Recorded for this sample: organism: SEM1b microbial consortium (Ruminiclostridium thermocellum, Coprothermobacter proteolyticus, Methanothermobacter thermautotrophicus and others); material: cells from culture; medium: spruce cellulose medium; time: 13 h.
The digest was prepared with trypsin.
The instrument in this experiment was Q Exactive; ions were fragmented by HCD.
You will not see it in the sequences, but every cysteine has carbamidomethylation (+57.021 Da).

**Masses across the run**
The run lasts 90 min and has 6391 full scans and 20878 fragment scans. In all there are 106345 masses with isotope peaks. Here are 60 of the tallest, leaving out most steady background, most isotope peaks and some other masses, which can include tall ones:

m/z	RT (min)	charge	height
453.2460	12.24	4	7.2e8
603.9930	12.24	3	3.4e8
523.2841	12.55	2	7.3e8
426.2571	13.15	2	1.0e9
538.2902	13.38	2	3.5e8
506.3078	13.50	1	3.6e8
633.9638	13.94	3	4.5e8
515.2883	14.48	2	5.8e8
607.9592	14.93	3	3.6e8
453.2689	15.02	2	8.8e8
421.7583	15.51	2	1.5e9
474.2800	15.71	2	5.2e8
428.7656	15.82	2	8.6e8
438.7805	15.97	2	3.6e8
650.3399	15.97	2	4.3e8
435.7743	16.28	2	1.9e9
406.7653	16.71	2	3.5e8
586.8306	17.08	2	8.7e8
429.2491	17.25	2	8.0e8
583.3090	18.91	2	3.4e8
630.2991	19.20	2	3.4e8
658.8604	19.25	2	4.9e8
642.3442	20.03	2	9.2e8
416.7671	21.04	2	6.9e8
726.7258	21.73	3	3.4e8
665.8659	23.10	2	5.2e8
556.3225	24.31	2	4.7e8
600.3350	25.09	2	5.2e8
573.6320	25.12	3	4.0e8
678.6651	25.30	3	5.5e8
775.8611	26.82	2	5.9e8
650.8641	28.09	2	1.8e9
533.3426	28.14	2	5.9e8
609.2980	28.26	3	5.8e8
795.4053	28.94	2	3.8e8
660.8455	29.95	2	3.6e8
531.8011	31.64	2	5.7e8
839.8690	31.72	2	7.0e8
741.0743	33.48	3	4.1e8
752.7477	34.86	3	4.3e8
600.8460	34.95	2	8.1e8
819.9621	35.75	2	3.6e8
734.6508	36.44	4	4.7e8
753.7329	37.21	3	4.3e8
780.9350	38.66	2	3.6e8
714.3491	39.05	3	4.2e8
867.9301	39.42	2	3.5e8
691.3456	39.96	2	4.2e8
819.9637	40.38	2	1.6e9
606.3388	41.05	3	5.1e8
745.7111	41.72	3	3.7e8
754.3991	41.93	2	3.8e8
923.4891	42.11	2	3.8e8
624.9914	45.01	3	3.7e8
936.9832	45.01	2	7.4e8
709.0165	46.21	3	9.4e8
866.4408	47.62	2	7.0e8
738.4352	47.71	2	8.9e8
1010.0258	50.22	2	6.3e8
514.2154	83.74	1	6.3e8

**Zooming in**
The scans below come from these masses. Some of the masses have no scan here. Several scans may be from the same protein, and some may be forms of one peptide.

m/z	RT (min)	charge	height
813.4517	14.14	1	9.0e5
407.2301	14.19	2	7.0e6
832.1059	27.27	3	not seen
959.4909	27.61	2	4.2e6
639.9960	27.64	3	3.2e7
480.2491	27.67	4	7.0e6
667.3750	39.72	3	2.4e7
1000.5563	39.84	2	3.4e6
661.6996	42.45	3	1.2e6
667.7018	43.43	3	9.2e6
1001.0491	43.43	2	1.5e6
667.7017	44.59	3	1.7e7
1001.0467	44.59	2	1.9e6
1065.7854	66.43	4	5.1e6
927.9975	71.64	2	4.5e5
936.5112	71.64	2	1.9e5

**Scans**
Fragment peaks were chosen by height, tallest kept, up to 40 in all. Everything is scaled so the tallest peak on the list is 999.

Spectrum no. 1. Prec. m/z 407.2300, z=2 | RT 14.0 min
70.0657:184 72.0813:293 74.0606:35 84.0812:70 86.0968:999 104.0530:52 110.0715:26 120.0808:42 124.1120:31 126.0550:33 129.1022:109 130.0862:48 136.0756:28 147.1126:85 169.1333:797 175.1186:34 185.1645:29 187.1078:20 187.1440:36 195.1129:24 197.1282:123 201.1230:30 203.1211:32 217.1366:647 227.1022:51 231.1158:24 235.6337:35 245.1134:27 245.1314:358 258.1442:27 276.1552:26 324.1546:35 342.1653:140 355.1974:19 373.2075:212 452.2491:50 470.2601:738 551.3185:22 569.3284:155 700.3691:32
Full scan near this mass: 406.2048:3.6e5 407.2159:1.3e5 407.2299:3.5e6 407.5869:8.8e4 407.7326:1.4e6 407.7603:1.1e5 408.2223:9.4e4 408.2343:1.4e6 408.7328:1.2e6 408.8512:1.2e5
Rank 1: LMVPPEK (99%)
Marked peaks:
* 147.1126 = y1
* 276.1552 = y2
* 373.2075 = y3
* 470.2601 = y4
* 235.6337 = y4^2+
* 569.3284 = y5
* 700.3691 = y6
* 245.1314 = b2
* 129.1022 = y1-18
* 130.0862 = y1-17
* 258.1442 = y2-18
* 355.1974 = y3-18
* 452.2491 = y4-18
* 551.3185 = y5-18
* 217.1366 = a2
* 169.1333 = internal VP-28
* 195.1129 = internal PP
* 197.1282 = internal VP
* 203.1211 = internal MV-28
* 227.1022 = internal PE
* 231.1158 = internal MV
* 324.1546 = internal PPE
* 70.0657 = imm. P
* 72.0813 = imm. V
* 84.0812 = imm. K-17
* 86.0968 = imm. L/I
* 104.0530 = imm. M

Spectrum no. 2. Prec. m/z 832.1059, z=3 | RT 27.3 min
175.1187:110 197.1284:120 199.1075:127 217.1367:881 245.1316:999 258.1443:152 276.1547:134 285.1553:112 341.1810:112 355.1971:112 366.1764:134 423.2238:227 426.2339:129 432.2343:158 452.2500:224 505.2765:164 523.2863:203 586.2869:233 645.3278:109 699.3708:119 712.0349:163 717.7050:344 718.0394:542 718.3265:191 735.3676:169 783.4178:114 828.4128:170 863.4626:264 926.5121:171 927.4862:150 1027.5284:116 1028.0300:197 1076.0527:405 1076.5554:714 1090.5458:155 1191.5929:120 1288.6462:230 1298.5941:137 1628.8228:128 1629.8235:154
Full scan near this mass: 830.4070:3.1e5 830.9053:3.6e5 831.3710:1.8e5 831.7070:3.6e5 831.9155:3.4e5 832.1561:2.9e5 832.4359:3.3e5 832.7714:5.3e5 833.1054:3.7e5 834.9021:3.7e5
Compared with scan 1, the neutral mass is about 1680.85 Da heavier. Shared peaks include that scan's b2 and y2. Moved by the same mass, divided by the ion's charge: scan 1's y4^2+ to 1076.0527 (y18^2+ here).
Rank 1: LMVPPEKAPDKPTYVEIYFEK (99%)
Marked peaks:
* 276.1547 = y2
* 423.2238 = y3
* 586.2869 = y4
* 699.3708 = y5
* 828.4128 = y6
* 927.4862 = y7
* 1090.5458 = y8
* 1191.5929 = y9
* 1288.6462 = y10
* 1628.8228 = y13
* 1027.5284 = y17^2+
* 1076.0527 = y18^2+
* 717.7050 = y18^3+
* 245.1316 = b2
* 258.1443 = y2-18
* 341.1810 = y5-18^2+
* 1028.0300 = b18-17^2+
* 217.1367 = a2
* 197.1284 = internal VP
* 199.1075 = internal PT
* 355.1971 = internal PEK
* 426.2339 = internal PEKA
* 452.2500 = internal PPEK
* 523.2863 = internal PPEKA
* 718.0394 = y18^3+ isotope
* 1076.5554 = y18^2+ isotope
* 1629.8235 = y13 isotope

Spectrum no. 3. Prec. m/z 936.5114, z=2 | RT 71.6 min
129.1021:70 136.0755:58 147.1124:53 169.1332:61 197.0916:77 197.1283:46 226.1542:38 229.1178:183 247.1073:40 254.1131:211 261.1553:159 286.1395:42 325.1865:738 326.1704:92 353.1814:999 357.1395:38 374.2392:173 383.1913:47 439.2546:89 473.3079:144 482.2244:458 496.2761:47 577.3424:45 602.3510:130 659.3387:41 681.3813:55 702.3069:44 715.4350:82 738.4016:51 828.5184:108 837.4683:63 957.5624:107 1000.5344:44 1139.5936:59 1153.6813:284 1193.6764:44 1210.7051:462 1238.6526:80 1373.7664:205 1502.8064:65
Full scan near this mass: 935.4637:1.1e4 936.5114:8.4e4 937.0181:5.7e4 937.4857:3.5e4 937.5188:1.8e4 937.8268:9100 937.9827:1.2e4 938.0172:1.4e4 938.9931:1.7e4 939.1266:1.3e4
Rank 1: VNGVEYGPVELIEVLNK (99%)
Marked peaks:
* 147.1124 = y1
* 261.1553 = y2
* 374.2392 = y3
* 473.3079 = y4
* 602.3510 = y5
* 715.4350 = y6
* 828.5184 = y7
* 957.5624 = y8
* 1153.6813 = y10
* 577.3424 = y10^2+
* 1210.7051 = y11
* 1373.7664 = y12
* 1502.8064 = y13
* 129.1021 = y1-18
* 1193.6764 = y11-17
* 197.0916 = b2-17
* 254.1131 = b3-17
* 353.1814 = b4-17
* 482.2244 = b5-17
* 702.3069 = b7-17
* 169.1332 = internal PV-28
* 197.1283 = internal PV
* 229.1178 = internal VE
* 286.1395 = internal GVE
* 326.1704 = internal PVE
* 383.1913 = internal GPVE
* 439.2546 = internal PVEL
* 681.3813 = internal PVELIE
* 136.0755 = imm. Y

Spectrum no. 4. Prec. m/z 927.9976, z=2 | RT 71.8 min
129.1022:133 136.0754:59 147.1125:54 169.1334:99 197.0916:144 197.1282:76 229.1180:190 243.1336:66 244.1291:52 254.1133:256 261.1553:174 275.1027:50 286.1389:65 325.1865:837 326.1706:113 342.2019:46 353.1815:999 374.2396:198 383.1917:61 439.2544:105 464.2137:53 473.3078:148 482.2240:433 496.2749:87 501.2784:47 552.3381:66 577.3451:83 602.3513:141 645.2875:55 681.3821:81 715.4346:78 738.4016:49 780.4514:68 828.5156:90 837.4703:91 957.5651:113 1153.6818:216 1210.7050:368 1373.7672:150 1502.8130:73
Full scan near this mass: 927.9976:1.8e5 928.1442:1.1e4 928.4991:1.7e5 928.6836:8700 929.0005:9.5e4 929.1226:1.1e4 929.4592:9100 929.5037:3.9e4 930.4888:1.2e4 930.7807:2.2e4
Against scan 3, this peptide measures about 17.03 Da lighter. Shared peaks include scan 3's y6, y7, y8, y10, y10^2+, y11, y12 and y13.
Rank 1: VN(-nh3)GVEYGPVELIEVLNK (75%); or another sequence or form (25%)
Marked peaks:
* 147.1125 = y1
* 261.1553 = y2
* 374.2396 = y3
* 473.3078 = y4
* 602.3513 = y5
* 715.4346 = y6
* 828.5156 = y7
* 957.5651 = y8
* 1153.6818 = y10
* 577.3451 = y10^2+
* 1210.7050 = y11
* 1373.7672 = y12
* 1502.8130 = y13
* 197.0916 = b2
* 254.1133 = b3
* 353.1815 = b4
* 482.2240 = b5
* 645.2875 = b6
* 129.1022 = y1-18
* 244.1291 = y2-17
* 464.2137 = b5-18
* 325.1865 = a4
* 169.1334 = internal PV-28
* 197.1282 = internal PV
* 229.1180 = internal VE
* 243.1336 = internal EL
* 286.1389 = internal GVE
* 326.1706 = internal PVE
* 342.2019 = internal VEL
* 383.1917 = internal GPVE
* 439.2544 = internal PVEL
* 552.3381 = internal PVELI
* 681.3821 = internal PVELIE
* 136.0754 = imm. Y

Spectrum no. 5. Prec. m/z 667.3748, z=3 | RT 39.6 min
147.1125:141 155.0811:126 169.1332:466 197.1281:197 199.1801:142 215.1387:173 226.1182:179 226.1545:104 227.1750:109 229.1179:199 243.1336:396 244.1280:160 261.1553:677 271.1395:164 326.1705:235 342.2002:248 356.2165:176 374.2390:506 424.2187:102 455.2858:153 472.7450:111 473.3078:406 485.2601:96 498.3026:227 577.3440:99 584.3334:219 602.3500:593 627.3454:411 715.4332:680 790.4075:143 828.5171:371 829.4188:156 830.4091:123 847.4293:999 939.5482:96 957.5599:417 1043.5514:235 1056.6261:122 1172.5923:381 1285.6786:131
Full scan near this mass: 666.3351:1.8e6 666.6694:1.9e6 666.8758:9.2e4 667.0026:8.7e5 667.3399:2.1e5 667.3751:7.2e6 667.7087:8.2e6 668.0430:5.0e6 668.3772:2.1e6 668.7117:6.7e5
Against scan 3, the neutral mass is about 128.09 Da heavier. Recurring here: that scan's y2, y3, y4, y5, y6, y7, y8 and y10^2+.
Rank 1: KVNGVEYGPVELIEVLNK (99%)
Marked peaks:
* 147.1125 = y1
* 261.1553 = y2
* 374.2390 = y3
* 473.3078 = y4
* 602.3500 = y5
* 715.4332 = y6
* 828.5171 = y7
* 957.5599 = y8
* 1056.6261 = y9
* 577.3440 = y10^2+
* 498.3026 = b5
* 627.3454 = b6
* 790.4075 = b7
* 847.4293 = b8
* 424.2187 = b8^2+
* 472.7450 = b9^2+
* 1043.5514 = b10
* 1172.5923 = b11
* 1285.6786 = b12
* 244.1280 = y2-17
* 584.3334 = y5-18
* 939.5482 = y8-18
* 829.4188 = b8-18
* 830.4091 = b8-17
* 155.0811 = internal GP
* 169.1332 = internal PV-28
* 197.1281 = internal PV
* 199.1801 = internal LI-28
* 215.1387 = internal EL-28
* 227.1750 = internal LI
* 229.1179 = internal VE
* 243.1336 = internal EL
* 271.1395 = internal VNG
* 326.1705 = internal PVE
* 342.2002 = internal VEL
* 356.2165 = internal ELI
* 455.2858 = internal VELI
* 485.2601 = internal ELIE

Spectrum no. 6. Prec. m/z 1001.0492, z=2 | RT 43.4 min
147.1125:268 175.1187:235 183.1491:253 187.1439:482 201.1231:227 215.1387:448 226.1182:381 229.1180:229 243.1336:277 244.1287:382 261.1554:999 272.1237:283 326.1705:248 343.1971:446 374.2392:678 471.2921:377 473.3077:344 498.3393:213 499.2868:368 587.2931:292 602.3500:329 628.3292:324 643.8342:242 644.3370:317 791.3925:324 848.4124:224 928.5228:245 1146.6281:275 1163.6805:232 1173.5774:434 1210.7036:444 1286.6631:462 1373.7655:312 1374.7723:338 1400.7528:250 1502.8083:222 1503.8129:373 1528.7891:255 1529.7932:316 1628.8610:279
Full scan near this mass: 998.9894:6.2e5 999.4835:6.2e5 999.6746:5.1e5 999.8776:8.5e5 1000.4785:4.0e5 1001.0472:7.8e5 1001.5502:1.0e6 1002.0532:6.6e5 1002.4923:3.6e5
Against scan 5, the neutral mass is about 0.98 Da heavier. The peaks in common include that scan's y1, y2, y3, y4 and y5. Shifted by that mass: that scan's b5 to 499.2868, b6 to 628.3292, b7 to 791.3925, b8 to 848.4124, b11 to 1173.5774.
Rank 1: KVN(deam)GVEYGPVELIEVLNK (95%)
Marked peaks:
* 147.1125 = y1
* 261.1554 = y2
* 374.2392 = y3
* 473.3077 = y4
* 602.3500 = y5
* 1210.7036 = y11
* 1373.7655 = y12
* 1502.8083 = y13
* 343.1971 = b3
* 499.2868 = b5
* 628.3292 = b6
* 791.3925 = b7
* 848.4124 = b8
* 1173.5774 = b11
* 587.2931 = b11^2+
* 1286.6631 = b12
* 643.8342 = b12^2+
* 1528.7891 = b14
* 244.1287 = y2-17
* 326.1705 = b3-17
* 471.2921 = a5
* 201.1231 = internal VE-28
* 215.1387 = internal EL-28
* 229.1180 = internal VE
* 243.1336 = internal EL
* 272.1237 = internal VN(deam)G
* 644.3370 = b12^2+ isotope
* 1374.7723 = y12 isotope
* 1503.8129 = y13 isotope
* 1529.7932 = b14 isotope

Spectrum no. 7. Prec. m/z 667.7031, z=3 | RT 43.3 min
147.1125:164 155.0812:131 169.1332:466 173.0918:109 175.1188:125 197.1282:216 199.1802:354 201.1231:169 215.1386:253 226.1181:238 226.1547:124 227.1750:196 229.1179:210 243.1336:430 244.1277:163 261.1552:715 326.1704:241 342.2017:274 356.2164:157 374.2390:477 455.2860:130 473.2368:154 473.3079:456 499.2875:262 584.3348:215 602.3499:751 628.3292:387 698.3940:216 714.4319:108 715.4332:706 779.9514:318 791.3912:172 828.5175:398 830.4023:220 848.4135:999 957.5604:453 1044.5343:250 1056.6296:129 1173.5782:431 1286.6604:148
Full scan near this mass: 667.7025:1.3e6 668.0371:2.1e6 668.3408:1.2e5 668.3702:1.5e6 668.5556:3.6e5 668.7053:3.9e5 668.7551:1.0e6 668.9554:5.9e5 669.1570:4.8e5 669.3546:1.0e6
The same neutral mass as scan 6, at another charge and at about the same time. Recurring here: scan 6's b8, b11, b12, y1, y2, y3, y4 and y5.
Rank 1: KVN(deam)GVEYGPVELIEVLNK (95%)
Marked peaks:
* 147.1125 = y1
* 261.1552 = y2
* 374.2390 = y3
* 473.3079 = y4
* 602.3499 = y5
* 715.4332 = y6
* 828.5175 = y7
* 957.5604 = y8
* 1056.6296 = y9
* 499.2875 = b5
* 628.3292 = b6
* 791.3912 = b7
* 848.4135 = b8
* 473.2368 = b9^2+
* 1044.5343 = b10
* 1173.5782 = b11
* 1286.6604 = b12
* 244.1277 = y2-17
* 584.3348 = y5-18
* 326.1704 = b3-17
* 830.4023 = b8-18
* 155.0812 = internal GP
* 169.1332 = internal PV-28
* 197.1282 = internal PV
* 199.1802 = internal LI-28
* 201.1231 = internal VE-28
* 215.1386 = internal EL-28
* 227.1750 = internal LI
* 229.1179 = internal VE
* 243.1336 = internal EL
* 342.2017 = internal VEL
* 356.2164 = internal ELI
* 455.2860 = internal VELI

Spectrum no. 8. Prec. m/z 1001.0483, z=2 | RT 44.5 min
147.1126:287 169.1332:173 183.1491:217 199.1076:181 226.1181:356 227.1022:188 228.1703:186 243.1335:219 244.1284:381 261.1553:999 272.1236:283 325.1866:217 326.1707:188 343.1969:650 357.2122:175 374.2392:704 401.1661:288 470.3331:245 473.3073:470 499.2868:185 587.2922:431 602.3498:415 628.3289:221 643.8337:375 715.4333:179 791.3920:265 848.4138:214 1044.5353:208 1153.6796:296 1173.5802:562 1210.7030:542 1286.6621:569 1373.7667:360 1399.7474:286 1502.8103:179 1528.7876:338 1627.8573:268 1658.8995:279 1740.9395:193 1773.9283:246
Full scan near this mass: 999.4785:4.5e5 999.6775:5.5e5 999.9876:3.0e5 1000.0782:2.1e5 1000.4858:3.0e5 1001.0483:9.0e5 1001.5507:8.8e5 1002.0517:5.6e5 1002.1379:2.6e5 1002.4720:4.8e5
The same precursor as scan 6. Shared peaks include that scan's y1, y2, y3, y4, y5, y11, y12 and y13.
Rank 1: KVN(deam)GVEYGPVELIEVLNK (99%)
Marked peaks:
* 147.1126 = y1
* 261.1553 = y2
* 374.2392 = y3
* 473.3073 = y4
* 602.3498 = y5
* 715.4333 = y6
* 1153.6796 = y10
* 1210.7030 = y11
* 1373.7667 = y12
* 1502.8103 = y13
* 1658.8995 = y15
* 1773.9283 = y16
* 228.1703 = b2
* 343.1969 = b3
* 499.2868 = b5
* 628.3289 = b6
* 791.3920 = b7
* 848.4138 = b8
* 1044.5353 = b10
* 1173.5802 = b11
* 587.2922 = b11^2+
* 1286.6621 = b12
* 643.8337 = b12^2+
* 1399.7474 = b13
* 1528.7876 = b14
* 1627.8573 = b15
* 1740.9395 = b16
* 244.1284 = y2-17
* 357.2122 = y3-17
* 325.1866 = b3-18
* 326.1707 = b3-17
* 243.1335 = internal EL
* 272.1236 = internal VN(deam)G
* 401.1661 = internal N(deam)GVE

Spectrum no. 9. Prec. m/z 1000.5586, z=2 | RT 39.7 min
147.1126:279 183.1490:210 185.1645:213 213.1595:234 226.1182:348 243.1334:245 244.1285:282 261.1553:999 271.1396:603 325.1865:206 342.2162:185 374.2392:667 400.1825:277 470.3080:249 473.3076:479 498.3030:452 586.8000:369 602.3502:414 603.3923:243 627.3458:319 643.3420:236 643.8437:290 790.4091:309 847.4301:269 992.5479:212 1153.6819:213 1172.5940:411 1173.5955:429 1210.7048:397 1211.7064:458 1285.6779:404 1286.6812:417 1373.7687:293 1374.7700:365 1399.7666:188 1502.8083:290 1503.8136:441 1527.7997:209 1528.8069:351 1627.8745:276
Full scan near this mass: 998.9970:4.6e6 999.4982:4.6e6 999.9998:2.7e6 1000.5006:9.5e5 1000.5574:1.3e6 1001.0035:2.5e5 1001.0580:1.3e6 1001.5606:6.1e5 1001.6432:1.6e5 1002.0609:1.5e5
Same neutral mass as scan 5, in a different charge state and at about the same time. Shared peaks include scan 5's b8, b11, b12, y1, y2, y3, y4 and y5.
Rank 1: KVNGVEYGPVELIEVLNK (99%)
Marked peaks:
* 147.1126 = y1
* 261.1553 = y2
* 374.2392 = y3
* 473.3076 = y4
* 602.3502 = y5
* 1153.6819 = y10
* 1210.7048 = y11
* 1373.7687 = y12
* 1502.8083 = y13
* 342.2162 = b3
* 498.3030 = b5
* 627.3458 = b6
* 790.4091 = b7
* 847.4301 = b8
* 1172.5940 = b11
* 586.8000 = b11^2+
* 1285.6779 = b12
* 643.3420 = b12^2+
* 1527.7997 = b14
* 244.1285 = y2-17
* 325.1865 = b3-17
* 470.3080 = a5
* 185.1645 = internal VL-28
* 213.1595 = internal VL
* 243.1334 = internal EL
* 271.1396 = internal VNG
* 400.1825 = internal NGVE
* 643.8437 = b12^2+ isotope
* 1173.5955 = b11 isotope
* 1211.7064 = y11 isotope
* 1286.6812 = b12 isotope
* 1374.7700 = y12 isotope
* 1503.8136 = y13 isotope
* 1528.8069 = b14 isotope

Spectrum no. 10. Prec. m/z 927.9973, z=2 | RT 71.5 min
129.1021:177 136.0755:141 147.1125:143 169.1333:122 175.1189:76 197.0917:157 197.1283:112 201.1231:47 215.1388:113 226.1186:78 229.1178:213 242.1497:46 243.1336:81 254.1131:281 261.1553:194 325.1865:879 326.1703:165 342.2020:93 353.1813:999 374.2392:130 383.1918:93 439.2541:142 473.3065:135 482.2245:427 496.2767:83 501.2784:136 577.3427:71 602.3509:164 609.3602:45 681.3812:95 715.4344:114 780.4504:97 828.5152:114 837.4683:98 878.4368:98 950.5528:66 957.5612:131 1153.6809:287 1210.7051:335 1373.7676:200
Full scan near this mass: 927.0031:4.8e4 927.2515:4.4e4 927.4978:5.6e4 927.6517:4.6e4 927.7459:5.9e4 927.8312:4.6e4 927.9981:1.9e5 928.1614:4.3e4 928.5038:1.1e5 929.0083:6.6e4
Compared with scan 3, this peptide measures about 17.03 Da lighter. The peaks in common include scan 3's y5, y6, y7, y8, y10, y10^2+, y11 and y12.
Rank 1: VN(-nh3)GVEYGPVELIEVLNK (75%); or another sequence or form (25%)
Marked peaks:
* 147.1125 = y1
* 261.1553 = y2
* 374.2392 = y3
* 473.3065 = y4
* 602.3509 = y5
* 715.4344 = y6
* 828.5152 = y7
* 957.5612 = y8
* 1153.6809 = y10
* 577.3427 = y10^2+
* 1210.7051 = y11
* 1373.7676 = y12
* 197.0917 = b2
* 254.1131 = b3
* 353.1813 = b4
* 482.2245 = b5
* 129.1021 = y1-18
* 226.1186 = a3
* 325.1865 = a4
* 169.1333 = internal PV-28
* 197.1283 = internal PV
* 201.1231 = internal VE-28
* 215.1388 = internal EL-28
* 229.1178 = internal VE
* 243.1336 = internal EL
* 326.1703 = internal PVE
* 342.2020 = internal VEL
* 383.1918 = internal GPVE
* 439.2541 = internal PVEL
* 681.3812 = internal PVELIE
* 136.0755 = imm. Y

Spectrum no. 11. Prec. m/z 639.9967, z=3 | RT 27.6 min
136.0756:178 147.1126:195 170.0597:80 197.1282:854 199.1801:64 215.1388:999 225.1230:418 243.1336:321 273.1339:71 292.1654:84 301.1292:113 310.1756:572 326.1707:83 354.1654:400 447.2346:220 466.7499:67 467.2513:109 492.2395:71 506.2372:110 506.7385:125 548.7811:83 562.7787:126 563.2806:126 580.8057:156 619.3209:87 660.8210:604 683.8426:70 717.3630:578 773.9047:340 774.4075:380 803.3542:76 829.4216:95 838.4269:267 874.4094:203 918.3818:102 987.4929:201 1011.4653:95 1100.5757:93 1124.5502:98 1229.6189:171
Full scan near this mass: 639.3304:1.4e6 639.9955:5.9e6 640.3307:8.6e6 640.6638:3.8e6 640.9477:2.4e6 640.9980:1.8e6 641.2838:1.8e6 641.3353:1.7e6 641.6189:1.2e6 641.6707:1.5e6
Rank 1: ELELLCLDRDTLHYK (99%)
Marked peaks:
* 147.1126 = y1
* 310.1756 = y2
* 447.2346 = y3
* 466.7499 = y7^2+
* 580.8057 = y9^2+
* 660.8210 = y10^2+
* 717.3630 = y11^2+
* 773.9047 = y12^2+
* 838.4269 = y13^2+
* 243.1336 = b2
* 292.1654 = y2-18
* 829.4216 = y13-18^2+
* 225.1230 = b2-18
* 354.1654 = b3-18
* 467.2513 = b4-18
* 563.2806 = b9-17^2+
* 215.1388 = a2
* 273.1339 = internal HY-28
* 301.1292 = internal HY
* 136.0756 = imm. Y
* 774.4075 = y12^2+ isotope

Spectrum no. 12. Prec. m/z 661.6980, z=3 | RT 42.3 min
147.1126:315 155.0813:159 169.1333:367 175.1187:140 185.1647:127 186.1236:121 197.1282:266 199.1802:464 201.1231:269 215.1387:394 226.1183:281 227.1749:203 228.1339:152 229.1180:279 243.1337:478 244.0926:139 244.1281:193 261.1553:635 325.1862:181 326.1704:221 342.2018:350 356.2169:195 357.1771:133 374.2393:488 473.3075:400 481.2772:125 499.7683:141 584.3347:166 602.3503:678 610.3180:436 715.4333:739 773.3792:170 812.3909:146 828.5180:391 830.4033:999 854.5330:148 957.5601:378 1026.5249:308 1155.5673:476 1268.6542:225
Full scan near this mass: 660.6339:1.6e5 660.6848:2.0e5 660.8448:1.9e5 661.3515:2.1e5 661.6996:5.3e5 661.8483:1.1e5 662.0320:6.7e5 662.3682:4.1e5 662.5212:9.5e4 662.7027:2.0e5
Compared with scan 5, the neutral mass is about 17.03 Da lighter. Recurring here: scan 5's y1, y2, y3, y4, y5, y6, y7 and y8. Moved by the same mass: that scan's b5 to 481.2772, b6 to 610.3180, b7 to 773.3792, b8 to 830.4033, b10 to 1026.5249.
Rank 1: KVN(-nh3)GVEYGPVELIEVLNK (70%); or another sequence or form (30%)
Marked peaks:
* 147.1126 = y1
* 261.1553 = y2
* 374.2393 = y3
* 473.3075 = y4
* 602.3503 = y5
* 715.4333 = y6
* 828.5180 = y7
* 957.5601 = y8
* 325.1862 = b3
* 481.2772 = b5
* 610.3180 = b6
* 773.3792 = b7
* 830.4033 = b8
* 1026.5249 = b10
* 1155.5673 = b11
* 1268.6542 = b12
* 244.1281 = y2-17
* 584.3347 = y5-18
* 812.3909 = b8-18
* 155.0813 = internal GP
* 169.1333 = internal PV-28
* 197.1282 = internal PV
* 199.1802 = internal LI-28
* 201.1231 = internal VE-28
* 215.1387 = internal EL-28
* 227.1749 = internal LI
* 228.1339 = internal LN
* 229.1180 = internal VE
* 243.1337 = internal EL
* 326.1704 = internal PVE
* 342.2018 = internal VEL
* 356.2169 = internal ELI

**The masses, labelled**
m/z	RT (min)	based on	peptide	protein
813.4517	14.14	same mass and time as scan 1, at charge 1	LMVPPEK	argG
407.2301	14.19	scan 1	LMVPPEK	argG
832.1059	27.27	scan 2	LMVPPEKAPDKPTYVEIYFEK	argG
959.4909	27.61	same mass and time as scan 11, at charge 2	ELELLCLDRDTLHYK	argG
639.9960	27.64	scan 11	ELELLCLDRDTLHYK	argG
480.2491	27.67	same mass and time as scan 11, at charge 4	ELELLCLDRDTLHYK	argG
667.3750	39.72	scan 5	KVNGVEYGPVELIEVLNK	argG
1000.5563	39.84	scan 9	KVNGVEYGPVELIEVLNK	argG
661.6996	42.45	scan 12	KVN(-nh3)GVEYGPVELIEVLNK (uncertain)	argG, if the peptide is right
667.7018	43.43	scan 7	KVN(deam)GVEYGPVELIEVLNK	argG
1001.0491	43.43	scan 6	KVN(deam)GVEYGPVELIEVLNK	argG
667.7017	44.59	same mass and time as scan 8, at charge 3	KVN(deam)GVEYGPVELIEVLNK	argG
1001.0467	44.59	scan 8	KVN(deam)GVEYGPVELIEVLNK	argG
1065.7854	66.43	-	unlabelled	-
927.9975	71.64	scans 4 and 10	VN(-nh3)GVEYGPVELIEVLNK (uncertain)	argG, if the peptide is right
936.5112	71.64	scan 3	VNGVEYGPVELIEVLNK	argG

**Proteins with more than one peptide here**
- Scans 1, 2, 3, 5, 6, 7, 8, 9 and 11: 5 peptides of Argininosuccinate synthase (argG, A3DBU1, Acetivibrio thermocellus). These scans cover residues 207-227, 232-249 and 289-303 of its 405 residues. Scans 4, 10 and 12 may belong here too.